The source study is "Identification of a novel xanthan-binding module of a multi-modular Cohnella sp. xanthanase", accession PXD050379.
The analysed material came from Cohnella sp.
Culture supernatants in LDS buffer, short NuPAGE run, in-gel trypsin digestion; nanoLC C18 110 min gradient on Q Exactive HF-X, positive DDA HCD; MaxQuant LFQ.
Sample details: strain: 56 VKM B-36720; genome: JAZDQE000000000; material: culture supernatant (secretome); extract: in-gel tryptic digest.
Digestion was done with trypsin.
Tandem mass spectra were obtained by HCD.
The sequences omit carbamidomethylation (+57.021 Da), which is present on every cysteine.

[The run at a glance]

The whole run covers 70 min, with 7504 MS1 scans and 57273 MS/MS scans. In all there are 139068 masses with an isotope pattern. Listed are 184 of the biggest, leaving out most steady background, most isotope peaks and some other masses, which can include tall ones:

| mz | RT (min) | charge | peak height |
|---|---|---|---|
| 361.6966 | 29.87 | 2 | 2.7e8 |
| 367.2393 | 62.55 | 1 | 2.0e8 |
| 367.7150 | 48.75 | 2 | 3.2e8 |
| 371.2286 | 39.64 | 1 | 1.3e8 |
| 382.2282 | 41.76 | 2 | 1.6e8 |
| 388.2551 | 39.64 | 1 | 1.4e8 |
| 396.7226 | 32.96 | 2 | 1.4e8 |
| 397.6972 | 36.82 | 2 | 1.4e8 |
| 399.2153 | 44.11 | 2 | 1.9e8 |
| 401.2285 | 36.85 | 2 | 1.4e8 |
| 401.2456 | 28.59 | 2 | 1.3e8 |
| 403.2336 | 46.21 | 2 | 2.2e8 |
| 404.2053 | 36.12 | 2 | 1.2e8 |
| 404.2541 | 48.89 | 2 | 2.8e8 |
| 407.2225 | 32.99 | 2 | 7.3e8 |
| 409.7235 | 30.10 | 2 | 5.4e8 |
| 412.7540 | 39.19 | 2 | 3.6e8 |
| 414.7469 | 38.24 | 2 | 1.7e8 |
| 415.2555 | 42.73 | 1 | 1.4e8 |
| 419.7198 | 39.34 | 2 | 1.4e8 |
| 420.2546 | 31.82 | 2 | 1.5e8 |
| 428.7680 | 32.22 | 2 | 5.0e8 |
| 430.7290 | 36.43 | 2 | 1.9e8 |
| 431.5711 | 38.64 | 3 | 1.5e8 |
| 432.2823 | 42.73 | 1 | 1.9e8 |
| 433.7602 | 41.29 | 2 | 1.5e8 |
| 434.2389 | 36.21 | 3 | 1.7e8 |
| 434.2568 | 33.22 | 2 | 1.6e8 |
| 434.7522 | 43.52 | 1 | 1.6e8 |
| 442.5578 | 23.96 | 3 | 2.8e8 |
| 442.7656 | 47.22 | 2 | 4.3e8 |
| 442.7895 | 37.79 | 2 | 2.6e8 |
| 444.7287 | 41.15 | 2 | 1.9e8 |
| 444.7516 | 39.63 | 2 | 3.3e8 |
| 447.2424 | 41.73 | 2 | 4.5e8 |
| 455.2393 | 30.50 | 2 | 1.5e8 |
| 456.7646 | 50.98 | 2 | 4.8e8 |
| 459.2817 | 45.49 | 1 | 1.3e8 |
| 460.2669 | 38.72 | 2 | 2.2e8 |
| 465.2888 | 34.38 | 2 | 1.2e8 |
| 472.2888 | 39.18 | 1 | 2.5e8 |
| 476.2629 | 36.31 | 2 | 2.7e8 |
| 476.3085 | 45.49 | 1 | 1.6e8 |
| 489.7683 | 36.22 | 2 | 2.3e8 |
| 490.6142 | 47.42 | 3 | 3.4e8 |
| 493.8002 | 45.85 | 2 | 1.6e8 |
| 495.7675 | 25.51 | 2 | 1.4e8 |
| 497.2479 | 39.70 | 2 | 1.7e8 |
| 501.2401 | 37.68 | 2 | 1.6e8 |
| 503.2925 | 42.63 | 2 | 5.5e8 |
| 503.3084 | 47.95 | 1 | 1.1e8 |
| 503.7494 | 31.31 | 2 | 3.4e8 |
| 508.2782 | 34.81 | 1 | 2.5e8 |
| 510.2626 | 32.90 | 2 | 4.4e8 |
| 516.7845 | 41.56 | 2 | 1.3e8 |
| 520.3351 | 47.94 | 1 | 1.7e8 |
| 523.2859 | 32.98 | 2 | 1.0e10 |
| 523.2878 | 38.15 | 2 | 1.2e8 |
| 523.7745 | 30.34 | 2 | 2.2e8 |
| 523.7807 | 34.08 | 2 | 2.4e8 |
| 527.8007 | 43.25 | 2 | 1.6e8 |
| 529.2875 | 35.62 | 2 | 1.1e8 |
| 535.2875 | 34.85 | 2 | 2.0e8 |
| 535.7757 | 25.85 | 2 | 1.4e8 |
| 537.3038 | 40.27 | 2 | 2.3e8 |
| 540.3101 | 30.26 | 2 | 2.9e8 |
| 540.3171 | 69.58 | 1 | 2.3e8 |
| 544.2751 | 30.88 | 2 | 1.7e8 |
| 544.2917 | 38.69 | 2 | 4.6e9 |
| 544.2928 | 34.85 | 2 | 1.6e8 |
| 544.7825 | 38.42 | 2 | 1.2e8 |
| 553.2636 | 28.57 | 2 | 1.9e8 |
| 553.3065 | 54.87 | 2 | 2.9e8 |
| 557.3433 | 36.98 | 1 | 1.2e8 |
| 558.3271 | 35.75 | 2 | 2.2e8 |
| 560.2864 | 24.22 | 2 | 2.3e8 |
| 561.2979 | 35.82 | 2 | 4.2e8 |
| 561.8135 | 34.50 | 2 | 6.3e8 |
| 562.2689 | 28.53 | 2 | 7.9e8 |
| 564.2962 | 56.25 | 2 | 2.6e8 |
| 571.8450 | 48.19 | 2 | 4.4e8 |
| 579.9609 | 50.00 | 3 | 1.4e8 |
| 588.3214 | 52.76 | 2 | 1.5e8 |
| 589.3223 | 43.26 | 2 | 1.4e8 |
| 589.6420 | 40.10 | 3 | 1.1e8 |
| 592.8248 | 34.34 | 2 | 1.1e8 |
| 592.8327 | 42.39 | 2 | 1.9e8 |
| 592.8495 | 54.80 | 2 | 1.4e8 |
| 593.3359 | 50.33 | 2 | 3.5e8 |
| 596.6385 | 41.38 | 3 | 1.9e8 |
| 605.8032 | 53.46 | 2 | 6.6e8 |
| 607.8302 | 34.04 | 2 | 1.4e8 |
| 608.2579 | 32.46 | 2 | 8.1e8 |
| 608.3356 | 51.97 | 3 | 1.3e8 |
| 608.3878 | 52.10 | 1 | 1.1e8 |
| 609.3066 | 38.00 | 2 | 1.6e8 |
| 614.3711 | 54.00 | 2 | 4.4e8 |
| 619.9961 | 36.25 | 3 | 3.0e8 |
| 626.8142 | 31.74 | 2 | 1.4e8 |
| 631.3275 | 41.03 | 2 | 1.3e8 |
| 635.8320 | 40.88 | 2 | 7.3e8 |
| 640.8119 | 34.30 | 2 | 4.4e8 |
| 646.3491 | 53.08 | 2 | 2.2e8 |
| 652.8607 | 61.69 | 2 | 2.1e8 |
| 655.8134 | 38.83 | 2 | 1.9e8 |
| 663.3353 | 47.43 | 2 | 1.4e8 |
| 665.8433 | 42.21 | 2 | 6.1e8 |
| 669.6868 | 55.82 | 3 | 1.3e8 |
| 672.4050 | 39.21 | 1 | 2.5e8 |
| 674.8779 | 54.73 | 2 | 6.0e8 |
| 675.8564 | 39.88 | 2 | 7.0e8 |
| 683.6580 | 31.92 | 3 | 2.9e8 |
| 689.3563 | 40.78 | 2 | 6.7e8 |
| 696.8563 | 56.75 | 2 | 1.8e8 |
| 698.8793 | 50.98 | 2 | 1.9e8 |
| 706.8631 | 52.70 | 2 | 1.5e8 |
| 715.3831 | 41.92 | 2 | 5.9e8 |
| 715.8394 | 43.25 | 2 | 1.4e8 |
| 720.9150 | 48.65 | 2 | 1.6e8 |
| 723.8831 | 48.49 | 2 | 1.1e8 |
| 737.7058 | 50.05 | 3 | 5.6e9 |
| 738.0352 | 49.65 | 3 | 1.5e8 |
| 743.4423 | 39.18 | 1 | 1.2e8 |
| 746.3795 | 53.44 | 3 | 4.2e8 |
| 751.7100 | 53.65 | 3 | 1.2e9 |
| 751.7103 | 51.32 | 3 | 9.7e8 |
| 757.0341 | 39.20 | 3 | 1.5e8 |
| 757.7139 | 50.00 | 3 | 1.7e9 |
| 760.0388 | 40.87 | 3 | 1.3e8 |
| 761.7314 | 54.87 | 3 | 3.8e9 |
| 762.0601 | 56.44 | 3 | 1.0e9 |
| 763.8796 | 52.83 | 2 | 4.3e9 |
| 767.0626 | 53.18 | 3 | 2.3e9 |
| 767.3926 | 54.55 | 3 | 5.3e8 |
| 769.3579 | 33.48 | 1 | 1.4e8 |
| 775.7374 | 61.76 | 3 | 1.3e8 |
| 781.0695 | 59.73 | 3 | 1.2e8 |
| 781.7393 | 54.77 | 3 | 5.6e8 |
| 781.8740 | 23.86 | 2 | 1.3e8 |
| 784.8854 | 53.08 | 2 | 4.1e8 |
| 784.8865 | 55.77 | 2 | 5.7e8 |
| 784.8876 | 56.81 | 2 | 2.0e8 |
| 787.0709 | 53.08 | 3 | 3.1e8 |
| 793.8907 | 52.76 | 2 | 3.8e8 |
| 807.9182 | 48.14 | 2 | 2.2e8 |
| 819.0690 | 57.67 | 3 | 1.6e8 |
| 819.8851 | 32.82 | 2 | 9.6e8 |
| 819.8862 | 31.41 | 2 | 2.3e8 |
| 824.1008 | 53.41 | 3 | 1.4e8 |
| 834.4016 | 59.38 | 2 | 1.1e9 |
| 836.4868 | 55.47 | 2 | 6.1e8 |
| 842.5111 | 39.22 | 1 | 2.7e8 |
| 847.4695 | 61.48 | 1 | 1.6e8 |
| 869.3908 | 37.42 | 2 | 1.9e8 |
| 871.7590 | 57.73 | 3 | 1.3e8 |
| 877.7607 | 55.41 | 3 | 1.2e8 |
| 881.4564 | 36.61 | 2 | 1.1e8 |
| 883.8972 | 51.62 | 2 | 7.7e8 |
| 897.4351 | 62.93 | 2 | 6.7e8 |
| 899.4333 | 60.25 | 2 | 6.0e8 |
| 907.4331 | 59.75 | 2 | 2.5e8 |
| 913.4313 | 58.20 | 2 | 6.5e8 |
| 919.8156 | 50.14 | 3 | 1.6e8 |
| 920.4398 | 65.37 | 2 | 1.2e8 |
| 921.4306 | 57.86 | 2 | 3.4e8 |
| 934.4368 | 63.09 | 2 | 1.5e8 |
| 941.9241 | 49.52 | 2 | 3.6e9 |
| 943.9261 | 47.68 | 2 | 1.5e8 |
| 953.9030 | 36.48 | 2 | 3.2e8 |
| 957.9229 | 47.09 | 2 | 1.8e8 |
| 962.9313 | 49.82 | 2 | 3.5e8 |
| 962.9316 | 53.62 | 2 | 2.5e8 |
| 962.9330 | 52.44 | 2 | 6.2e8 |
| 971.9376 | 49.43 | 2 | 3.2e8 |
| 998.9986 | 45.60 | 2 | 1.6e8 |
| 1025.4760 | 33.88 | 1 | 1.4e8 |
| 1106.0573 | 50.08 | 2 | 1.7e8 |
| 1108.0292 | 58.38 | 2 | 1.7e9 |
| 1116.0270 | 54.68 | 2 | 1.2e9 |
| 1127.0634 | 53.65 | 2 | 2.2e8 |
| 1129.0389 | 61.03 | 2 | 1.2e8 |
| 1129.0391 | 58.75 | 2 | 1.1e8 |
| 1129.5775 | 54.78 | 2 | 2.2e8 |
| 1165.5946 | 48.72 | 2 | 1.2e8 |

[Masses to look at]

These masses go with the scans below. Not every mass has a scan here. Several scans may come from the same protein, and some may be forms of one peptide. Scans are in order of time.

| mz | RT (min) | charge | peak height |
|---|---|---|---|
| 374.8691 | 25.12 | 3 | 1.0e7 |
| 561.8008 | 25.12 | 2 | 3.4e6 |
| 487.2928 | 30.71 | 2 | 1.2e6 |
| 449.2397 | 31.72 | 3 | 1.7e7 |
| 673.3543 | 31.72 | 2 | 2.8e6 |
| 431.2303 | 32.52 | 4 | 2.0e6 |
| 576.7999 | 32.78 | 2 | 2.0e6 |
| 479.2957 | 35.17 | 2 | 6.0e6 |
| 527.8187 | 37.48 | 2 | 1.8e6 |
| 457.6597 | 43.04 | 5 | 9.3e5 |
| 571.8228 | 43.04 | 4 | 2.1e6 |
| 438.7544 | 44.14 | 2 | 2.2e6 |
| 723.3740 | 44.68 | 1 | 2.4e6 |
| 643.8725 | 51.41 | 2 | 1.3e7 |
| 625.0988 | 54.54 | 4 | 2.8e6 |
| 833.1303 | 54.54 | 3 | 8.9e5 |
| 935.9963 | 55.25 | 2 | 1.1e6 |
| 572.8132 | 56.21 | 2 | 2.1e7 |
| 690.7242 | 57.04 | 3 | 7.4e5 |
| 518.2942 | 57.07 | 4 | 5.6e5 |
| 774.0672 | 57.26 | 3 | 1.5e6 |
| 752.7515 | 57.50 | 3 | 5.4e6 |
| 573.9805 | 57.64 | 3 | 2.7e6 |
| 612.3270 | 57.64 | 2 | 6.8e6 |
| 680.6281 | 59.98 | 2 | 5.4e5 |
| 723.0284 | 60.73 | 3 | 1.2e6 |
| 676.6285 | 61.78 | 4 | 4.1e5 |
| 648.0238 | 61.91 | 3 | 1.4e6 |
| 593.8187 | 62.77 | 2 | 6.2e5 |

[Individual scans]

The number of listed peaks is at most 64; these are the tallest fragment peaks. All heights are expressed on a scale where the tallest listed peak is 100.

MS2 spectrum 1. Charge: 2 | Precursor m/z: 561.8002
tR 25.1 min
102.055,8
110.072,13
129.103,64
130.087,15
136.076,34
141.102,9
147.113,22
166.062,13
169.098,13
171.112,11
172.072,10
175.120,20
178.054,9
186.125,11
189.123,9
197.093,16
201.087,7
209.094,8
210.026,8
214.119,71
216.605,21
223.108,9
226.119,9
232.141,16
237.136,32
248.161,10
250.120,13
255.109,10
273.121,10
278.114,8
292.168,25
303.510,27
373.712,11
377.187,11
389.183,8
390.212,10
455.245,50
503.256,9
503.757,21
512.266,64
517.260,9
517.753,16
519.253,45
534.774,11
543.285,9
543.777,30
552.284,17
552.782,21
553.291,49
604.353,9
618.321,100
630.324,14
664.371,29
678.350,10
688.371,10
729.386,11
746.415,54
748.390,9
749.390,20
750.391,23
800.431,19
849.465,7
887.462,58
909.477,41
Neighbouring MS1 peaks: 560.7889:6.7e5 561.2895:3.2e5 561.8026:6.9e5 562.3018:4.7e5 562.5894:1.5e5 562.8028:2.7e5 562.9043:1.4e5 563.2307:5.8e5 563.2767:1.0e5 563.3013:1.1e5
Ion assignments:
175.12	y1
390.21	y3
519.25	y4
618.32	y5
746.42	y6
373.71	y6^2+
909.48	y7
455.25	y7^2+
512.27	y8^2+
214.12	b2
377.19	b3
604.35	b5
729.39	y6-17
503.26	y8-18^2+
503.76	y8-17^2+
197.09	b2-17
186.13	a2
553.29	precursor-17^2+
250.12	int. NY-28
278.11	int. NY
292.17	int. YK
102.06	imm(E)
136.08	imm(Y)
Proposed peptides: {"VNYKVENTR": 0.99}
Protein: DNA-directed RNA polymerase subunit alpha (rpoA, A0ABT6TAV5, Cohnella hashimotonis)

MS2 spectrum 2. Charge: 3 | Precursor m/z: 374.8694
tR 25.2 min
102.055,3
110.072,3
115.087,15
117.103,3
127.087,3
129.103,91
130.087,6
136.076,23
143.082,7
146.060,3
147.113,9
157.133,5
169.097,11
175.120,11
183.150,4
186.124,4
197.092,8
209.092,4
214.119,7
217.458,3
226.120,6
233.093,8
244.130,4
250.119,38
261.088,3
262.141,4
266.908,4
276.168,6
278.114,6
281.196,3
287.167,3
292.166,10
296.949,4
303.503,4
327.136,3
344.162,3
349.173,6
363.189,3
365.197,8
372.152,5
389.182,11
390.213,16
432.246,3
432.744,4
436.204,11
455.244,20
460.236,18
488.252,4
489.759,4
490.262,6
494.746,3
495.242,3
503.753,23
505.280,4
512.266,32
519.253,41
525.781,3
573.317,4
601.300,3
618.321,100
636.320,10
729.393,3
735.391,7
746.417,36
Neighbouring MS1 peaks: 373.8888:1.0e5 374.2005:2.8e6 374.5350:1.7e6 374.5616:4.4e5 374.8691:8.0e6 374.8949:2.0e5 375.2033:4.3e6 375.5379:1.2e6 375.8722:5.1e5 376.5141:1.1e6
The same neutral mass as scan 1, in a different charge state and at about the same time. Shared peaks include scan 1's b2, y1, y3, y4, y5, y6, y7^2+ and y8^2+.
Ion assignments:
175.12	y1
276.17	y2
390.21	y3
519.25	y4
618.32	y5
746.42	y6
455.24	y7^2+
512.27	y8^2+
214.12	b2
505.28	b4
601.30	y5-17
729.39	y6-17
365.20	y6-17^2+
503.75	y8-17^2+
197.09	b2-17
488.25	b4-17
186.12	a2
250.12	int. NY-28
278.11	int. NY
292.17	int. YK
102.06	imm(E)
136.08	imm(Y)
Proposed peptides: {"VNYKVENTR": 0.99}
Protein: DNA-directed RNA polymerase subunit alpha (rpoA, A0ABT6TAV5, Cohnella hashimotonis)

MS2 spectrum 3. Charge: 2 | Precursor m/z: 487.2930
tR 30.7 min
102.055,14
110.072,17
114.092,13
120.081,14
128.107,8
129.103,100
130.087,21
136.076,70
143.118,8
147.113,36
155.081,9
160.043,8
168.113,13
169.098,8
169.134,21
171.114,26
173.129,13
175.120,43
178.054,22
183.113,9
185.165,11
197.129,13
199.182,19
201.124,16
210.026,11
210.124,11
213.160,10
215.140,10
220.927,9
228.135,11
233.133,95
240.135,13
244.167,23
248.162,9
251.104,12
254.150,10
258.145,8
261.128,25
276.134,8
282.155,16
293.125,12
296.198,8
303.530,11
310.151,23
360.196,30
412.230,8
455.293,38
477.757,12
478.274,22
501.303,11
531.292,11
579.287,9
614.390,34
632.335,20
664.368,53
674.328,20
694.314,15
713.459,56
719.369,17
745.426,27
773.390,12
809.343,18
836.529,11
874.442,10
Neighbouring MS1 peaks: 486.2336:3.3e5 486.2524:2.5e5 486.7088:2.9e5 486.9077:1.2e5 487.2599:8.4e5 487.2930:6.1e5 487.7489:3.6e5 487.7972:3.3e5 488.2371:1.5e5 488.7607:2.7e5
Ion assignments:
147.11	y1
244.17	y2
501.30	y4
614.39	y5
713.46	y6
261.13	b2
360.20	b3
129.10	y1-18
130.09	y1-17
197.13	b2-64
296.20	b3-64
233.13	a2
455.29	precursor-64^2+
102.06	imm(E)
Proposed peptides: {"M[Oxidation]IVIEKPK": 0.99}
Protein: DNA-directed RNA polymerase subunit alpha (rpoA, A0ABT6TAV5, Cohnella hashimotonis)

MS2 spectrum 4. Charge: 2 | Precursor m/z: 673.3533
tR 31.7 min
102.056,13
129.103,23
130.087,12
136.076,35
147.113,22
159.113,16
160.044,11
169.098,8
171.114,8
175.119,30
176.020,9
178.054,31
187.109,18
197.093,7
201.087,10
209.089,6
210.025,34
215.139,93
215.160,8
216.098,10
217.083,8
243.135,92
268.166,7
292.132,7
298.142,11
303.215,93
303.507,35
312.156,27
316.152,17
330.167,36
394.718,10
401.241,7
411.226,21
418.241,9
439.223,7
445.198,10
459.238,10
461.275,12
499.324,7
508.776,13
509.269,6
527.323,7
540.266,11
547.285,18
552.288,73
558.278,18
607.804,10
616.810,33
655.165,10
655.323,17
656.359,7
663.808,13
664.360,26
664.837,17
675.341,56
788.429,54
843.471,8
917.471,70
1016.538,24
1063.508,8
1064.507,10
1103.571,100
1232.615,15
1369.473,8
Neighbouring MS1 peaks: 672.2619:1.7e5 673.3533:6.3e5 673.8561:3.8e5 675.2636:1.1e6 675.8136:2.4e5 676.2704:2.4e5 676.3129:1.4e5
Ion assignments:
175.12	y1
303.22	y2
418.24	y3
547.29	y4
675.34	y5
788.43	y6
394.72	y6^2+
917.47	y7
459.24	y7^2+
1016.54	y8
508.78	y8^2+
1103.57	y9
552.29	y9^2+
1232.62	y10
616.81	y10^2+
243.14	b2
330.17	b3
558.28	b5
607.80	y10-18^2+
312.16	b3-18
411.23	b4-18
540.27	b5-18
215.14	a2
664.84	precursor-17^2+
159.11	int. SV-28
169.10	int. SV-18
187.11	int. SV
217.08	int. ES
298.14	int. ESV-18
316.15	int. ESV
102.06	imm(E)
Proposed peptides: {"IESVEIQEDKR": 0.99}
Protein: DNA-directed RNA polymerase subunit alpha (rpoA, A0ABT6TAV5, Cohnella hashimotonis)

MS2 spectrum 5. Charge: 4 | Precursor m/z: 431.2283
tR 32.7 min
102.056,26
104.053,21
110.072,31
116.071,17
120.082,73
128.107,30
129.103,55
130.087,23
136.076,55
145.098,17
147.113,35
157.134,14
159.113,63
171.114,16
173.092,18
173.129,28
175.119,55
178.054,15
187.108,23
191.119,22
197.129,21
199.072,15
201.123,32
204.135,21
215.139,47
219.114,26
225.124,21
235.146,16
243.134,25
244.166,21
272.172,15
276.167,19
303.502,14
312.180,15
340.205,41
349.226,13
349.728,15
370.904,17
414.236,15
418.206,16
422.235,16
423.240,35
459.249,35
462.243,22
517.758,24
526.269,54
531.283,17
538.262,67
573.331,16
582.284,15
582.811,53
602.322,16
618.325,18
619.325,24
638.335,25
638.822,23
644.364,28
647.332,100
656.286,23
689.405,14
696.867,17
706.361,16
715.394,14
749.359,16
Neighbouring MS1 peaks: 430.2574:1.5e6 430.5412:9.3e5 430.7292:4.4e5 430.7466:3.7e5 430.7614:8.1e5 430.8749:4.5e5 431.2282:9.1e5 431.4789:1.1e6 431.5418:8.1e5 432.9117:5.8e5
Against scan 4, the neutral mass is about 376.19 Da heavier. The peaks in common include scan 4's b2 and y1. Moved by the same mass, divided by the ion's charge: that scan's y6^2+ to 582.81 (y9^2+ here), y7^2+ to 647.33 (y10^2+ here), y8^2+ to 696.87 (y11^2+ here).
Ion assignments:
175.12	y1
340.21	y5^2+
462.24	y7^2+
526.27	y8^2+
582.81	y9^2+
647.33	y10^2+
696.87	y11^2+
243.13	b2
517.76	y8-17^2+
638.82	y10-17^2+
225.12	b2-18
215.14	a2
102.06	imm(E)
136.08	imm(Y)
Proposed peptides: {"IESVEIQEDKRYGR": 0.99}
Protein: DNA-directed RNA polymerase subunit alpha (rpoA, A0ABT6TAV5, Cohnella hashimotonis)

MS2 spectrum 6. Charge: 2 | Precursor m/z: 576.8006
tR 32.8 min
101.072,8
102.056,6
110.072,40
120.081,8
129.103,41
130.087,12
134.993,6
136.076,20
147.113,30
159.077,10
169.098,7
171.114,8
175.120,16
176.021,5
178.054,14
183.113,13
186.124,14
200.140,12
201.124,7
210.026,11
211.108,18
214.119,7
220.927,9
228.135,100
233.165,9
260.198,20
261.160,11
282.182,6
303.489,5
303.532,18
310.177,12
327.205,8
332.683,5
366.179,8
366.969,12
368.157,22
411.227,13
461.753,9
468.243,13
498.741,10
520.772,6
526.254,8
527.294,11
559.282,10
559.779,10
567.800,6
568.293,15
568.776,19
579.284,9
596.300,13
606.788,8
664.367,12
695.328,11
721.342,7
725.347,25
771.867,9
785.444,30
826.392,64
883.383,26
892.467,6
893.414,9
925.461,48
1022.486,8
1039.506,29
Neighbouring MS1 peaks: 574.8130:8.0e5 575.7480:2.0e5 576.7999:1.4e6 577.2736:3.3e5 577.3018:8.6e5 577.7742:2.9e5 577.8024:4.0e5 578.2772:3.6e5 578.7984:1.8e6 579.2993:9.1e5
Ion assignments:
147.11	y1
310.18	y2
411.23	y3
468.24	y4
596.30	y5
725.35	y6
826.39	y7
925.46	y8
1039.51	y9
228.14	b2
327.21	b3
129.10	y1-18
130.09	y1-17
579.28	y5-17
1022.49	y9-17
211.11	b2-17
200.14	a2
567.80	precursor-18^2+
568.29	precursor-17^2+
159.08	int. GT
183.11	int. VT-18
186.12	int. NV-28
201.12	int. VT
214.12	int. NV
101.07	imm(Q)
102.06	imm(E)
136.08	imm(Y)
Proposed peptides: {"INVTEQGTYK": 0.99}
Protein: NEW3 domain-containing protein (KB449_10520, A0ABT6THH6, Cohnella hashimotonis)

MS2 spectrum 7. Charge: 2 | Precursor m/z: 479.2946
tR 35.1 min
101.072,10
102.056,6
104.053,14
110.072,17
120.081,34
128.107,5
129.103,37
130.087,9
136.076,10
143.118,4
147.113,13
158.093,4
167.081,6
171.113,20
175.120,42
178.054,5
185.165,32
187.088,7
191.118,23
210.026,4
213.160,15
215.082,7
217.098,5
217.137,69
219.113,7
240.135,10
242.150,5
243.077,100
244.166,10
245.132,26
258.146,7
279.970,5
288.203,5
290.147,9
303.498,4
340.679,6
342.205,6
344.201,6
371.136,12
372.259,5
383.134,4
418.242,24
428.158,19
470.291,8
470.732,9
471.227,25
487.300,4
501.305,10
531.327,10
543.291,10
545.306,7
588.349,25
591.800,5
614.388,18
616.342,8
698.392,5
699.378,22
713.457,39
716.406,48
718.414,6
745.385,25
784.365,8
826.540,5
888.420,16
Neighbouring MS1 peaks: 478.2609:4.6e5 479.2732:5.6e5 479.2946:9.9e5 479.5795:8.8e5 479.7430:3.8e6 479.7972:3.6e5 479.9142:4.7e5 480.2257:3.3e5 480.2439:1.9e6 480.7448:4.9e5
Compared with scan 3, this peptide measures about 16.00 Da lighter. The peaks in common include that scan's y1, y2, y4, y5 and y6. Moved by the same mass: scan 3's b2 to 245.13, b3 to 344.20.
Ion assignments:
147.11	y1
244.17	y2
372.26	y3
501.31	y4
614.39	y5
713.46	y6
826.54	y7
245.13	b2
344.20	b3
129.10	y1-18
130.09	y1-17
242.15	y4-18^2+
217.14	a2
470.29	precursor-18^2+
342.21	int. VIE
102.06	imm(E)
104.05	imm(M)
Proposed peptides: {"MIVIEKPK": 0.99}
Protein: DNA-directed RNA polymerase subunit alpha (rpoA, A0ABT6TAV5, Cohnella hashimotonis)

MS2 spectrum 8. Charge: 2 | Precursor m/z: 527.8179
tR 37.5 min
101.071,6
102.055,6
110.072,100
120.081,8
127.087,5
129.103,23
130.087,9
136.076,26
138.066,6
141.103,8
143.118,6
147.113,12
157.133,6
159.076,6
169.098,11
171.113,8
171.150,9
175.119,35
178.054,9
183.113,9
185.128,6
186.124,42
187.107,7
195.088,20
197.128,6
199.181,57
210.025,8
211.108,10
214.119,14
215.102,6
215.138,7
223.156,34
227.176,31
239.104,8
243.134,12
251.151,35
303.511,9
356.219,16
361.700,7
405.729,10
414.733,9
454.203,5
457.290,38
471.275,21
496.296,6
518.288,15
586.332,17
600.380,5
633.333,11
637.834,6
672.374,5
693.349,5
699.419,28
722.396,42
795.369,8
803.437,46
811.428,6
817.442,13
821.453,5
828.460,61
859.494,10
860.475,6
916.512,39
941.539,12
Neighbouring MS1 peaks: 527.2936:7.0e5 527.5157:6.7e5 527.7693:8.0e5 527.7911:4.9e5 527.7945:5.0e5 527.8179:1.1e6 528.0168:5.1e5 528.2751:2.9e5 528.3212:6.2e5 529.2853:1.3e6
Ion assignments:
175.12	y1
457.29	y4
586.33	y5
699.42	y6
828.46	y7
414.73	y7^2+
941.54	y8
471.28	y8^2+
227.18	b2
356.22	b3
811.43	y7-17
405.73	y7-18^2+
199.18	a2
102.06	imm(E)
Proposed peptides: {"ILELEPGKR": 0.99}
Protein: 3-hydroxyacyl-[acyl-carrier-protein] dehydratase FabZ (fabZ, A0ABT6TTW0, Cohnella hashimotonis)

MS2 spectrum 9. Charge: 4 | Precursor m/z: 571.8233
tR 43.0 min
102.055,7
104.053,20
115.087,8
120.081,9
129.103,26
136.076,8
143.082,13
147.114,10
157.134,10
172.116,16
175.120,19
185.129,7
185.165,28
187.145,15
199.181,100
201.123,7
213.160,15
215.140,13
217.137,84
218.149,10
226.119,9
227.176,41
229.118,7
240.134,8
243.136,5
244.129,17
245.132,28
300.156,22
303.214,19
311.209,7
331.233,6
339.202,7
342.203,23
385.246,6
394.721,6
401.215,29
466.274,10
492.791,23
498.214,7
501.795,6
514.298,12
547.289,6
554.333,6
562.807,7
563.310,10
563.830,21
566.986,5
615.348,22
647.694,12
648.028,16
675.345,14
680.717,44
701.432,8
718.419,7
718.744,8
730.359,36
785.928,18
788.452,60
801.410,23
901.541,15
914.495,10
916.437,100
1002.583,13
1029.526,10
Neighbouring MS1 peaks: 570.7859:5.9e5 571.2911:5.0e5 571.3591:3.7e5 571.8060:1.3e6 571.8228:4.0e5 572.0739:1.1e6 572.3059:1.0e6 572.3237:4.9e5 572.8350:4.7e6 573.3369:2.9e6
Relative to scan 4, this peptide measures about 938.57 Da heavier. Shared peaks include that scan's y1, y2, y4, y5 and y6^2+.
Ion assignments:
175.12	y1
303.21	y2
547.29	y4
675.35	y5
394.72	y6^2+
785.93	y13^2+
566.99	y14^3+
914.50	y15^2+
647.69	y16^3+
680.72	y17^3+
718.42	y18^3+
245.13	b2
401.22	y3-17
217.14	a2
342.20	int. VIE
102.06	imm(E)
104.05	imm(M)
648.03	y16^3+ iso1
Proposed peptides: {"MIVIEKPKIESVEIQEDKR": 0.98}
Protein: DNA-directed RNA polymerase subunit alpha (rpoA, A0ABT6TAV5, Cohnella hashimotonis)

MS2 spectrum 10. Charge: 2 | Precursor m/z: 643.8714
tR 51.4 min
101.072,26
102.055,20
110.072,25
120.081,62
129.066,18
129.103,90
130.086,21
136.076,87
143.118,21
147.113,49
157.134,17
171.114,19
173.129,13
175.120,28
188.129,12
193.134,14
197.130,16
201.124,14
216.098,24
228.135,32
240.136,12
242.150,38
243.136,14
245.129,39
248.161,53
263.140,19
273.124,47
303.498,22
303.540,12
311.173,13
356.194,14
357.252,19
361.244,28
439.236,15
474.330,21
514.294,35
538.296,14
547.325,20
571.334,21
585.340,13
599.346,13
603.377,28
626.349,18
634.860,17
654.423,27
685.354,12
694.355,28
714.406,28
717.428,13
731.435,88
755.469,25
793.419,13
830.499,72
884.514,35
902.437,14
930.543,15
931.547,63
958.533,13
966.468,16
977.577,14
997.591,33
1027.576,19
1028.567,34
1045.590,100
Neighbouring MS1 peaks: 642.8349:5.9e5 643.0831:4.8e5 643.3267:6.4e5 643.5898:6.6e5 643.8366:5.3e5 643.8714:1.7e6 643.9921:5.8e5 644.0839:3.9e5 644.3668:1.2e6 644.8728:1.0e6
Ion assignments:
147.11	y1
248.16	y2
361.24	y3
474.33	y4
603.38	y5
731.44	y6
830.50	y7
931.55	y8
1045.59	y9
129.07	b2
242.15	b3
356.19	b4
129.10	y1-18
130.09	y1-17
714.41	y6-17
1027.58	y9-18
1028.57	y9-17
514.29	y9-18^2+
599.35	y11-18^2+
439.24	b5-18
538.30	b6-18
101.07	a2
634.86	precursor-18^2+
143.12	int. GI-28
171.11	int. GI
173.13	int. TV-28
201.12	int. TV
216.10	int. NT
228.14	int. IN
243.14	int. EL
102.06	imm(E)
Proposed peptides: {"AGINTVQELITK": 0.99}
Protein: DNA-directed RNA polymerase subunit alpha (rpoA, A0ABT6TAV5, Cohnella hashimotonis)

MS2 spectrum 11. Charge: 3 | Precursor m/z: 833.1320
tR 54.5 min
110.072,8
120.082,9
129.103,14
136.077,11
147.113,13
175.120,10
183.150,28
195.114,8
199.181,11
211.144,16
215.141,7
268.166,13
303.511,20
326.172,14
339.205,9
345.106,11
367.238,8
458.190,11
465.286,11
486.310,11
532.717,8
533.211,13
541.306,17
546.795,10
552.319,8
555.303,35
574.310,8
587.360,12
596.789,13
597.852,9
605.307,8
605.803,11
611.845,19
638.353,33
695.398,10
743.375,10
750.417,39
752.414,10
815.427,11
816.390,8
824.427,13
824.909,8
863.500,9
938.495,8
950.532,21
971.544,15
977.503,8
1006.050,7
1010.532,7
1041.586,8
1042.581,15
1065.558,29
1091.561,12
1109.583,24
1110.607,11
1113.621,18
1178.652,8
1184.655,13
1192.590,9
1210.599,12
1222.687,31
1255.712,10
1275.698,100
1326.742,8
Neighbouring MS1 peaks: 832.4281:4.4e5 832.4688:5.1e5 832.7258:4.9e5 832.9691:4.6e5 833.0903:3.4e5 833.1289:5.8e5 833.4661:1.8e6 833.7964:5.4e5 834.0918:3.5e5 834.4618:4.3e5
Ion assignments:
175.12	y1
486.31	y4
587.36	y5
750.42	y6
863.50	y7
950.53	y8
1065.56	y9
1178.65	y10
1275.70	y11
638.35	y11^2+
752.41	y20^3+
743.38	b6
1010.53	b9
1109.58	b10
555.30	b10^2+
1222.69	b11
611.85	b11^2+
546.80	b10-17^2+
183.15	int. PI-28
211.14	int. PI
215.14	int. IT
268.17	int. PIG
326.17	int. PID
339.21	int. QPI
367.24	int. PIGV
136.08	imm(Y)
Proposed peptides: {"NKKEDQPIGVIPIDSIYTPITR": 0.99}
Protein: DNA-directed RNA polymerase subunit alpha (rpoA, A0ABT6TAV5, Cohnella hashimotonis)

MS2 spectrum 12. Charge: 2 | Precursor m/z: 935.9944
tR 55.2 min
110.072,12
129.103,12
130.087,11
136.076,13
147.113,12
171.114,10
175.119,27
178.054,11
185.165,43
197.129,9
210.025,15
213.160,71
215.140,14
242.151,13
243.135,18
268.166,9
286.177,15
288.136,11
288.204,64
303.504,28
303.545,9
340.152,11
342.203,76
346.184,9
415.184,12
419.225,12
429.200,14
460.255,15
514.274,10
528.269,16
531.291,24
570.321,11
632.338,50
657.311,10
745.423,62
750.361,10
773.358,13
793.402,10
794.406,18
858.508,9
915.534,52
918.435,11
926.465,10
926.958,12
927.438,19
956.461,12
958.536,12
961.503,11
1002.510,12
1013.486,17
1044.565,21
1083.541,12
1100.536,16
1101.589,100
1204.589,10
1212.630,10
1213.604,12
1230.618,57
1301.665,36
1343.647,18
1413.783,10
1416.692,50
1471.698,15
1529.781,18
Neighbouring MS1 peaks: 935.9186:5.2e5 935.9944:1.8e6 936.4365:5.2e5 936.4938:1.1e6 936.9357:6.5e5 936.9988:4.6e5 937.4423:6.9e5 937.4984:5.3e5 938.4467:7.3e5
Ion assignments:
175.12	y1
288.20	y2
460.26	y4
531.29	y5
632.34	y6
745.42	y7
858.51	y8
915.53	y9
1044.57	y10
1101.59	y11
1230.62	y12
1301.67	y13
1416.69	y14
1529.78	y15
213.16	b2
342.20	b3
570.32	b5
956.46	b9
1013.49	b10
514.27	y10-17^2+
1212.63	y12-18
1213.60	y12-17
185.17	a2
171.11	int. GI
197.13	int. IT-18
215.14	int. IT
243.14	int. LE
268.17	int. ITA-18
286.18	int. ITA
429.20	int. EIDA
Proposed peptides: {"VLEIDAEGEGIITAGDIR": 0.99}
Protein: DNA-directed RNA polymerase subunit alpha (rpoA, A0ABT6TAV5, Cohnella hashimotonis)

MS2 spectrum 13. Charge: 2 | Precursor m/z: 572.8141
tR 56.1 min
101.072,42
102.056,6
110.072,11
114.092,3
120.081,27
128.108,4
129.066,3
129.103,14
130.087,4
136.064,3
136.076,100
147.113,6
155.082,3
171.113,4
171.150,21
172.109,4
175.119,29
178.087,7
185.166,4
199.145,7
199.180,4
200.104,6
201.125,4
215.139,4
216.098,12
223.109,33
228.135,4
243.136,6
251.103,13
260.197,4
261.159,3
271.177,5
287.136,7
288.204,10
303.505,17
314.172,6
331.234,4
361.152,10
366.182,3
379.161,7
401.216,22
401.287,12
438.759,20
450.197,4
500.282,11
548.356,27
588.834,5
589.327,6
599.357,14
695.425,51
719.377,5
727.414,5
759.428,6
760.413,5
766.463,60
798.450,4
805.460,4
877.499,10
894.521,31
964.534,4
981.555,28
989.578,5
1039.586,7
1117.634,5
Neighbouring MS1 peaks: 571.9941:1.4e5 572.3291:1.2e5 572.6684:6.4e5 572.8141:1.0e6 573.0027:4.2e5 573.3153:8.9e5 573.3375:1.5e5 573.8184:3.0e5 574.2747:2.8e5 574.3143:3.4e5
Ion assignments:
175.12	y1
288.20	y2
401.29	y3
548.36	y4
695.43	y5
766.46	y6
894.52	y7
981.56	y8
251.10	b2
379.16	b3
450.20	b4
271.18	y2-17
877.50	y7-17
964.53	y8-17
361.15	b3-18
223.11	a2
172.11	int. QA-28
200.10	int. QA
216.10	int. SQ
261.16	int. FI
287.14	int. SQA
366.18	int. AFF
101.07	imm(Q)
120.08	imm(F)
136.08	imm(Y)
Proposed peptides: {"YSQAFFILR": 0.99}
Protein: DUF975 family protein (KB449_28400, A0ABT6TPV3, Cohnella hashimotonis)

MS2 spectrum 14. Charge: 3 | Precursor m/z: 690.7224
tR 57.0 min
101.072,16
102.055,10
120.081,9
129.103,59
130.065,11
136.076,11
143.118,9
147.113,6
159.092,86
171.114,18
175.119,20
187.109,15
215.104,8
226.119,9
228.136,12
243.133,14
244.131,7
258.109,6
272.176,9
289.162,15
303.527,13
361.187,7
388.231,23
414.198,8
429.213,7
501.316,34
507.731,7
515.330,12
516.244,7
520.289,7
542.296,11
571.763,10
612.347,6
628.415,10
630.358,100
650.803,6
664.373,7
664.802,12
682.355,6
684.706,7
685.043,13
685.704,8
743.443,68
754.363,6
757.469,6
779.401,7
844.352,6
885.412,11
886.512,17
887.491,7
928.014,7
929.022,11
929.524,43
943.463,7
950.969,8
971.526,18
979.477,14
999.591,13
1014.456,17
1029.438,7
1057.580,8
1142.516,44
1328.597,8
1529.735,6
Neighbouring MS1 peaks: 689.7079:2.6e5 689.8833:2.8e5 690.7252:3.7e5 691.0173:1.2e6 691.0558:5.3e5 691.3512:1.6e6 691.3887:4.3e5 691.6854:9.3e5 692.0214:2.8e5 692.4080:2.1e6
Ion assignments:
175.12	y1
515.33	y5
628.42	y6
757.47	y7
886.51	y8
999.59	y9
928.01	y16^2+
971.53	y17^2+
943.46	b8
684.71	precursor-18^3+
685.04	precursor-17^3+
101.07	imm(Q)
102.06	imm(E)
Proposed peptides: {"KSLEEVQEKLEELGLGLR": 0.90}
Protein: DNA-directed RNA polymerase subunit alpha (rpoA, A0ABT6TAV5, Cohnella hashimotonis)

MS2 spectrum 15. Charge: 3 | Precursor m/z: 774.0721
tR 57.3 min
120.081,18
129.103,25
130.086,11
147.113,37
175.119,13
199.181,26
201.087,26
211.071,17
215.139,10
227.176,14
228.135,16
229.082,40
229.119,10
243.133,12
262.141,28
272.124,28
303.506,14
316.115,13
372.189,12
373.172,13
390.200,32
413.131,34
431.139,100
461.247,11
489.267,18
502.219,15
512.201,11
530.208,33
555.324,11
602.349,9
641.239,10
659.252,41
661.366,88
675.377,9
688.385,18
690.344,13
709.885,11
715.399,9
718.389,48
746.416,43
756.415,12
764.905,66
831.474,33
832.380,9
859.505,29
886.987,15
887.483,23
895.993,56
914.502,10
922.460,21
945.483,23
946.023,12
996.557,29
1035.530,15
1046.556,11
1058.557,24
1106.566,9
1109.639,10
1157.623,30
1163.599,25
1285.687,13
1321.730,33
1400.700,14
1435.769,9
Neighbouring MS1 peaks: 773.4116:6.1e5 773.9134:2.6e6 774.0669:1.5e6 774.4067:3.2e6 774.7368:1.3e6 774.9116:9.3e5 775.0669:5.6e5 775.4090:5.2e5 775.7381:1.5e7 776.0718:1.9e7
Ion assignments:
175.12	y1
461.25	y5
675.38	y7
746.42	y8
859.51	y9
996.56	y10
1109.64	y11
555.32	y11^2+
1321.73	y13
661.37	y13^2+
1435.77	y14
718.39	y14^2+
831.47	y16^2+
895.99	y17^2+
1046.56	y20^2+
229.08	b2
316.12	b3
431.14	b4
530.21	b5
659.25	b6
886.99	y17-18^2+
887.48	y17-17^2+
211.07	b2-18
413.13	b4-18
512.20	b5-18
641.24	b6-18
201.09	a2
502.22	a5
199.18	int. IL-28
215.14	int. TL
227.18	int. IL
228.14	int. LN
229.12	int. VE
243.13	int. EI
Proposed peptides: {"[Acetyl]-ADSDVEILNPDLHIATLASGAR": 0.90}
Protein: DNA-directed RNA polymerase subunit alpha (rpoA, A0ABT6TAV5, Cohnella hashimotonis)

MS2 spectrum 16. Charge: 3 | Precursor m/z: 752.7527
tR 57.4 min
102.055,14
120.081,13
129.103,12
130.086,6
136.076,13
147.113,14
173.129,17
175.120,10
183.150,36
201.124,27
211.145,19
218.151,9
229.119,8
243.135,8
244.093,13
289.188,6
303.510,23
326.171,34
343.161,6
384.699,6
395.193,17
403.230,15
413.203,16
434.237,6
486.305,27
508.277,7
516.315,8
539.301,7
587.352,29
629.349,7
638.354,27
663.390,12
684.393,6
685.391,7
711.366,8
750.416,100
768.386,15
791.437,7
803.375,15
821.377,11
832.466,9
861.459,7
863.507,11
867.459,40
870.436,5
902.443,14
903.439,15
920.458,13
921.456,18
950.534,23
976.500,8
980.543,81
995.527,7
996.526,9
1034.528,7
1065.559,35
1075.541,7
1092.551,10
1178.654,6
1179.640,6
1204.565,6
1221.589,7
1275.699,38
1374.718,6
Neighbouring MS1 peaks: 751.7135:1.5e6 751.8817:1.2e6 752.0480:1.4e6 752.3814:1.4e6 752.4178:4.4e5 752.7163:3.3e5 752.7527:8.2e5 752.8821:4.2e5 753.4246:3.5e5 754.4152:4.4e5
Ion assignments:
175.12	y1
486.31	y4
587.35	y5
750.42	y6
863.51	y7
950.53	y8
1065.56	y9
1178.65	y10
1275.70	y11
638.35	y11^2+
711.37	b6
768.39	b7
384.70	b7^2+
867.46	b8
434.24	b8^2+
980.54	b9
539.30	b10^2+
629.35	y11-18^2+
1374.72	b13-18
173.13	int. SI-28
183.15	int. PI-28
201.12	int. SI
211.15	int. PI
229.12	int. ID
244.09	int. DQ
326.17	int. PID
413.20	int. PIDS
102.06	imm(E)
136.08	imm(Y)
Proposed peptides: {"KEDQPIGVIPIDSIYTPITR isolated at M+1": 0.99}
Protein: DNA-directed RNA polymerase subunit alpha (rpoA, A0ABT6TAV5, Cohnella hashimotonis)

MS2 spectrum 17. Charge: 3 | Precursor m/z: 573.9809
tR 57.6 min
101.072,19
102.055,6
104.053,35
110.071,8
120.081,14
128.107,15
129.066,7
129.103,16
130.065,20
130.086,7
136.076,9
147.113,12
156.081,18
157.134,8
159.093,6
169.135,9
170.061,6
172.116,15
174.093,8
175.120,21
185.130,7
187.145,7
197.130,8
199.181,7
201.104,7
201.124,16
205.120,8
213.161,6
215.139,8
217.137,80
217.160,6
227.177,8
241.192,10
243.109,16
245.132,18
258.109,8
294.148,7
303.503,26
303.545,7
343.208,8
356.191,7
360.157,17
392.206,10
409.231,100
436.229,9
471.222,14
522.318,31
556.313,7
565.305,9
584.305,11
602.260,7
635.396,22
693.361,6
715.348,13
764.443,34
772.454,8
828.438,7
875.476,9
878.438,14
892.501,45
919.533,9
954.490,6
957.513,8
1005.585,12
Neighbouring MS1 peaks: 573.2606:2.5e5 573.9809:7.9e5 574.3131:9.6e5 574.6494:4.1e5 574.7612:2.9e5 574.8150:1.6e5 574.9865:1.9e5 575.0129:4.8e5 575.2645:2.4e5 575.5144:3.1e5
Ion assignments:
175.12	y1
409.23	y3
205.12	y3^2+
522.32	y4
635.40	y5
764.44	y6
892.50	y7
1005.59	y8
245.13	b2
360.16	b3
715.35	b6
828.44	b7
392.21	y3-17
875.48	y7-17
217.14	a2
199.18	int. II-28
227.18	int. II
243.11	int. NQ
258.11	int. QE
356.19	int. INQ
471.22	int. DINQ
101.07	imm(Q)
102.06	imm(E)
104.05	imm(M)
110.07	imm(H)
Proposed peptides: {"MLDINQIQEIIPHR": 0.99}
Protein: 3-hydroxyacyl-[acyl-carrier-protein] dehydratase FabZ (fabZ, A0ABT6TTW0, Cohnella hashimotonis)

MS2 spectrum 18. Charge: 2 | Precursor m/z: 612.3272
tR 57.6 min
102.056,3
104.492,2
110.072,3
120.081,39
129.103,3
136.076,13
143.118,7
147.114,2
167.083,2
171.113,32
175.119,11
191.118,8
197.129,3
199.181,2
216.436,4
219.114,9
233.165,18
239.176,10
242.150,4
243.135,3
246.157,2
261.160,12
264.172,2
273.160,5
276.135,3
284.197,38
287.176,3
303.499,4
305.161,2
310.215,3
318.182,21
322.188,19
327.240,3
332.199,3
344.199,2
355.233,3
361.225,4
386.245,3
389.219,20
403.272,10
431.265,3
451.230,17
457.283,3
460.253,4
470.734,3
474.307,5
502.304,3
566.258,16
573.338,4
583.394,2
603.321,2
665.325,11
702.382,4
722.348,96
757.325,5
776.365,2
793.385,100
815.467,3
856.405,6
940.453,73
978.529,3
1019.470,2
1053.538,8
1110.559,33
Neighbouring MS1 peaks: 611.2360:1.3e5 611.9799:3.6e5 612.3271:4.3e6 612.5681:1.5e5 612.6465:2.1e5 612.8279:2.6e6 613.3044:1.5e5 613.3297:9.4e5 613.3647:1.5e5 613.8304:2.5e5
Ion assignments:
175.12	y1
322.19	y2
451.23	y3
566.26	y4
665.33	y5
722.35	y6
793.39	y7
940.45	y8
470.73	y8^2+
1053.54	y9
1110.56	y10
171.11	b2
284.20	b3
431.27	b4
502.30	b5
305.16	y2-17
776.37	y7-17
143.12	a2
403.27	a4
474.31	a5
603.32	precursor-18^2+
191.12	int. FA-28
219.11	int. FA
233.17	int. LF-28
261.16	int. LF
276.14	int. FAG
318.18	int. GLF
332.20	int. LFA
389.22	int. GLFA
102.06	imm(E)
120.08	imm(F)
Proposed peptides: {"IGLFAGVDEFR": 0.99}
Protein: 3-hydroxyacyl-[acyl-carrier-protein] dehydratase FabZ (fabZ, A0ABT6TTW0, Cohnella hashimotonis)

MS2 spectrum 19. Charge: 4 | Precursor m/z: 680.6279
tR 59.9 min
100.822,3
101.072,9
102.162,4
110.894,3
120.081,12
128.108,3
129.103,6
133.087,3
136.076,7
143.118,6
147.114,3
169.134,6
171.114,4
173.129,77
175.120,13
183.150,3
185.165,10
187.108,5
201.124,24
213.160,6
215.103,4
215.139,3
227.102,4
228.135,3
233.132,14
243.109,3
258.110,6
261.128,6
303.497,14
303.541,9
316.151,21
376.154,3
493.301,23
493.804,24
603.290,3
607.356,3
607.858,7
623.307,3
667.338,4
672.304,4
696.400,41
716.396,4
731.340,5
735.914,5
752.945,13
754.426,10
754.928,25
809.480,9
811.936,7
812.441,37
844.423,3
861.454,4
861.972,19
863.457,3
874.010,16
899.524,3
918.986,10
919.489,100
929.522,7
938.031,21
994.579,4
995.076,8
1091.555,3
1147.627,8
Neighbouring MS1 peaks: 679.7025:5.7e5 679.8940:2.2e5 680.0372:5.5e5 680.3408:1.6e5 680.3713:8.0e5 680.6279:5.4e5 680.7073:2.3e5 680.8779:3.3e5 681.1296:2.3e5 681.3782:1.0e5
Ion assignments:
175.12	y1
696.40	y11^2+
752.95	y12^2+
809.48	y13^2+
874.01	y14^2+
938.03	y15^2+
994.58	y16^2+
261.13	b2
376.15	b3
603.29	b5
731.34	b6
844.42	b7
929.52	y15-17^2+
667.34	b6-64
233.13	a2
101.07	imm(Q)
120.08	imm(F)
995.08	y16^2+ iso1
Proposed peptides: {"M[Oxidation]LDINQIQEIIPHRQPFLLIDR isolated at M+1": 0.90}
Protein: 3-hydroxyacyl-[acyl-carrier-protein] dehydratase FabZ (fabZ, A0ABT6TTW0, Cohnella hashimotonis)

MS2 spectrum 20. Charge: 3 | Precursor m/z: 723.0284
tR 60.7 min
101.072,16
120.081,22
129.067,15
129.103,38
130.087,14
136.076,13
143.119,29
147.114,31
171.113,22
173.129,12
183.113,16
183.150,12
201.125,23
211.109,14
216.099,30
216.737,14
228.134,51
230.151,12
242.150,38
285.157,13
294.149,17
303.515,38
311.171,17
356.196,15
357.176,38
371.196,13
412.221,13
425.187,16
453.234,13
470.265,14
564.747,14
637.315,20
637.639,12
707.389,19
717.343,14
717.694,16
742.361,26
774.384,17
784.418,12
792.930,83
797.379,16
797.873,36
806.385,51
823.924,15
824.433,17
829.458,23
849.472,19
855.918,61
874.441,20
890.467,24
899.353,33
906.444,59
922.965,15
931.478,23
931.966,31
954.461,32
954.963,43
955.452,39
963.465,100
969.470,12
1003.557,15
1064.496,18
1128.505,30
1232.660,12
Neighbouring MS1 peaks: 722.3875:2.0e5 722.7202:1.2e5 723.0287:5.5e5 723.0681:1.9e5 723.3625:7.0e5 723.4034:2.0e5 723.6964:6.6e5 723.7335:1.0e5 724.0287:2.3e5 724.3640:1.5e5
Compared with scan 10, the neutral mass is about 880.34 Da heavier. Recurring here: that scan's b2, b3, b4 and y1. Moved by the same mass: scan 10's y2 to 1128.51 (y9 here).
Ion assignments:
147.11	y1
294.15	y2
425.19	y3
899.35	y7
1128.51	y9
564.75	y9^2+
742.36	y12^2+
806.39	y13^2+
855.92	y14^2+
906.44	y15^2+
963.47	y16^2+
129.07	b2
242.15	b3
356.20	b4
129.10	y1-18
130.09	y1-17
230.15	y2-64
1064.50	y9-64
774.38	y13-64^2+
797.38	y13-18^2+
797.87	y13-17^2+
823.92	y14-64^2+
874.44	y15-64^2+
954.46	y16-18^2+
954.96	y16-17^2+
101.07	a2
717.34	precursor-17^3+
143.12	int. GI-28
171.11	int. GI
173.13	int. TV-28
183.11	int. TV-18
201.13	int. TV
216.10	int. NT
228.13	int. IN
285.16	int. GIN
357.18	int. VQE
371.20	int. QEL
470.27	int. VQEL
824.43	y14-64^2+ iso1
Proposed peptides: {"AGINTVQELITKTEEDMM[Oxidation]K": 0.90, "AGINTVQELITKTEEDM[Oxidation]MK": 0.05}
Localization is not certain.
Protein: DNA-directed RNA polymerase subunit alpha (rpoA, A0ABT6TAV5, Cohnella hashimotonis)

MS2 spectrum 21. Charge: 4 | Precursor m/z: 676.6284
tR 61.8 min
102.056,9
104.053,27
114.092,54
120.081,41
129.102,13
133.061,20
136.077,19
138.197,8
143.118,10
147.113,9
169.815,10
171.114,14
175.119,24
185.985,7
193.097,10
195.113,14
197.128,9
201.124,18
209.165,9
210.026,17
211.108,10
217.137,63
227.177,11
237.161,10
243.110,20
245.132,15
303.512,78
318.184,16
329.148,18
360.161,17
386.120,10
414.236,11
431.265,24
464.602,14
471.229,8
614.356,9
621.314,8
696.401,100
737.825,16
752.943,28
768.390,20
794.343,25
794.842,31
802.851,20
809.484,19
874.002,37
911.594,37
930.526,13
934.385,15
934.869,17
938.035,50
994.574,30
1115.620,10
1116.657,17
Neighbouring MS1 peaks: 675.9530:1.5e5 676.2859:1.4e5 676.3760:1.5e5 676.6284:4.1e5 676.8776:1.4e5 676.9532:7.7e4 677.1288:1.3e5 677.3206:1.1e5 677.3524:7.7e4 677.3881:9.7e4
Ion assignments:
175.12	y1
696.40	y11^2+
464.60	y11^3+
752.94	y12^2+
809.48	y13^2+
874.00	y14^2+
938.04	y15^2+
994.57	y16^2+
1115.62	y18^2+
245.13	b2
360.16	b3
217.14	a2
227.18	int. II
243.11	int. NQ
102.06	imm(E)
104.05	imm(M)
120.08	imm(F)
Proposed peptides: {"MLDINQIQEIIPHRQPFLLIDR isolated at M+1": 0.85}
Protein: 3-hydroxyacyl-[acyl-carrier-protein] dehydratase FabZ (fabZ, A0ABT6TTW0, Cohnella hashimotonis)

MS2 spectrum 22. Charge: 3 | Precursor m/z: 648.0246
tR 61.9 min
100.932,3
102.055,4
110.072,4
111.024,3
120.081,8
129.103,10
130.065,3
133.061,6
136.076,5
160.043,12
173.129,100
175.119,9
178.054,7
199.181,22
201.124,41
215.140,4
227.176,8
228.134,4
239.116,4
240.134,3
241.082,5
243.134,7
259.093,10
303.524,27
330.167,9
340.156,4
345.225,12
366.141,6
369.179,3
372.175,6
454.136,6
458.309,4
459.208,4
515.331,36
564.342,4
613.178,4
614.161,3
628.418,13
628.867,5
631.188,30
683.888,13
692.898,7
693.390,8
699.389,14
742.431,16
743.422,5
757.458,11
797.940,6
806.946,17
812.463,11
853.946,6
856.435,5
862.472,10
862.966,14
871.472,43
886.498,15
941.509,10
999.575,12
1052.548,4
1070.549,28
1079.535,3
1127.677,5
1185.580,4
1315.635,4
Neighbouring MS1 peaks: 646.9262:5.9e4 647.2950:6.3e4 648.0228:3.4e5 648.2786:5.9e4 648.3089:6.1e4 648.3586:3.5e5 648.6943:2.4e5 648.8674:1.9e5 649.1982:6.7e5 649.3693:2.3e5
Against scan 14, this peptide measures about 128.09 Da lighter. Recurring here: scan 14's y1, y5, y6, y7, y8 and y9.
Ion assignments:
175.12	y1
345.23	y3
458.31	y4
515.33	y5
628.42	y6
757.46	y7
886.50	y8
999.58	y9
1127.68	y10
564.34	y10^2+
628.87	y11^2+
692.90	y12^2+
742.43	y13^2+
806.95	y14^2+
871.47	y15^2+
201.12	b2
330.17	b3
459.21	b4
683.89	y12-18^2+
797.94	y14-18^2+
862.47	y15-18^2+
862.97	y15-17^2+
173.13	a2
215.14	int. LE-28
228.13	int. VQ
241.08	int. EE-18
243.13	int. LE
259.09	int. EE
372.18	int. LEE
102.06	imm(E)
Proposed peptides: {"SLEEVQEKLEELGLGLR": 0.99}
Protein: DNA-directed RNA polymerase subunit alpha (rpoA, A0ABT6TAV5, Cohnella hashimotonis)

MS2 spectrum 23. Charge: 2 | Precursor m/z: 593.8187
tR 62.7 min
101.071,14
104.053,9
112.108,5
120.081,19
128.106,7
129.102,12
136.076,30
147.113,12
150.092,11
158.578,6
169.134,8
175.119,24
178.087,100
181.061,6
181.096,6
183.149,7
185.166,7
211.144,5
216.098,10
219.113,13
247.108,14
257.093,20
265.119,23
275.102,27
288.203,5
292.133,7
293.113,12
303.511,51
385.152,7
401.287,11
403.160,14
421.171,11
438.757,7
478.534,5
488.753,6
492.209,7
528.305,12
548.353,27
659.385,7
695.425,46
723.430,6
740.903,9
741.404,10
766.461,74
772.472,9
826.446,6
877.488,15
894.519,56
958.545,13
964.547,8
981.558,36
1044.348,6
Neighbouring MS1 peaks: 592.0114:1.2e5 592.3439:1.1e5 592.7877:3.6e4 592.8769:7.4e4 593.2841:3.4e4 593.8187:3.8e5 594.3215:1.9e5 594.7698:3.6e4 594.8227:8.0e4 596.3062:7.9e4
Compared with scan 13, the neutral mass is about 42.01 Da heavier. The peaks in common include scan 13's y1, y2, y3, y4, y5, y6, y7 and y8. Moved by the same mass: that scan's b2 to 293.11, b3 to 421.17, b4 to 492.21.
Ion assignments:
175.12	y1
288.20	y2
401.29	y3
548.35	y4
695.43	y5
766.46	y6
894.52	y7
981.56	y8
293.11	b2
421.17	b3
492.21	b4
877.49	y7-17
275.10	b2-18
403.16	b3-18
178.09	a1
265.12	a2
216.10	int. SQ
219.11	int. AF
101.07	imm(Q)
120.08	imm(F)
136.08	imm(Y)
Proposed peptides: {"[Acetyl]-YSQAFFILR": 0.85}
Protein: DUF975 family protein (KB449_28400, A0ABT6TPV3, Cohnella hashimotonis)

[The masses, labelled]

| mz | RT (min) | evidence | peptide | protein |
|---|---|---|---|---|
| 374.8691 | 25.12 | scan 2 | VNYKVENTR | rpoA |
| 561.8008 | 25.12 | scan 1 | VNYKVENTR | rpoA |
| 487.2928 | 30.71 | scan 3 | M[Oxidation]IVIEKPK | rpoA |
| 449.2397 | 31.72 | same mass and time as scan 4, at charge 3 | IESVEIQEDKR | rpoA |
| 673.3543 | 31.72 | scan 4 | IESVEIQEDKR | rpoA |
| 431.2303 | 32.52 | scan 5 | IESVEIQEDKRYGR | rpoA |
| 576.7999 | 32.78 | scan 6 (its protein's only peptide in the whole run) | INVTEQGTYK | NEW3 domain-containing protein (A0ABT6THH6) (rests on one peptide) |
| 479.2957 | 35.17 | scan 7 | MIVIEKPK | rpoA |
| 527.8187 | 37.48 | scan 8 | ILELEPGKR | fabZ |
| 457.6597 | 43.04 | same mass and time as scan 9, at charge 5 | MIVIEKPKIESVEIQEDKR | rpoA |
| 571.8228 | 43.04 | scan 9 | MIVIEKPKIESVEIQEDKR | rpoA |
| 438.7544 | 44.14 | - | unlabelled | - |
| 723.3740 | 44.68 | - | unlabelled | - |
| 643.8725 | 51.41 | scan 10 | AGINTVQELITK | rpoA |
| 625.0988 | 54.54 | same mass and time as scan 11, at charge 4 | NKKEDQPIGVIPIDSIYTPITR | rpoA |
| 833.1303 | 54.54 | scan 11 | NKKEDQPIGVIPIDSIYTPITR | rpoA |
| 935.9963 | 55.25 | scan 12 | VLEIDAEGEGIITAGDIR | rpoA |
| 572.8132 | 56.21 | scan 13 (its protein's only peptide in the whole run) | YSQAFFILR | DUF975 family protein (A0ABT6TPV3) (rests on one peptide) |
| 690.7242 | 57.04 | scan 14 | KSLEEVQEKLEELGLGLR | rpoA |
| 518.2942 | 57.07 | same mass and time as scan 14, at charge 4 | KSLEEVQEKLEELGLGLR | rpoA |
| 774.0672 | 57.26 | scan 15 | [Acetyl]-ADSDVEILNPDLHIATLASGAR | rpoA |
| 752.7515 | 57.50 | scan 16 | KEDQPIGVIPIDSIYTPITR isolated at M+1 | rpoA |
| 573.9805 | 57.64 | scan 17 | MLDINQIQEIIPHR | fabZ |
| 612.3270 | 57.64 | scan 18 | IGLFAGVDEFR | fabZ |
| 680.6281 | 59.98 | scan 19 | M[Oxidation]LDINQIQEIIPHRQPFLLIDR isolated at M+1 | fabZ |
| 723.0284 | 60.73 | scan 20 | AGINTVQELITKTEEDMM[Oxidation]K (site uncertain) | rpoA |
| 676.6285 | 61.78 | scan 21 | MLDINQIQEIIPHRQPFLLIDR isolated at M+1 | fabZ |
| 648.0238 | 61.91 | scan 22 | SLEEVQEKLEELGLGLR | rpoA |
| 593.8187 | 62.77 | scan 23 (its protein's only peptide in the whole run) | [Acetyl]-YSQAFFILR | DUF975 family protein (A0ABT6TPV3) (rests on one peptide) |

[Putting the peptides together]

- Scans 1, 2, 3, 4, 5, 7, 9, 10, 11, 12, 14, 15, 16, 20 and 22: 13 peptides of DNA-directed RNA polymerase subunit alpha (rpoA, A0ABT6TAV5, Cohnella hashimotonis). These scans cover residues 1-22, 96-135, 154-184, 269-287 and 294-311 of its 314 residues.
- Scans 8, 17, 18, 19 and 21: 4 peptides of 3-hydroxyacyl-[acyl-carrier-protein] dehydratase FabZ (fabZ, A0ABT6TTW0, Cohnella hashimotonis). These scans cover residues 1-31 and 82-92 of its 146 residues.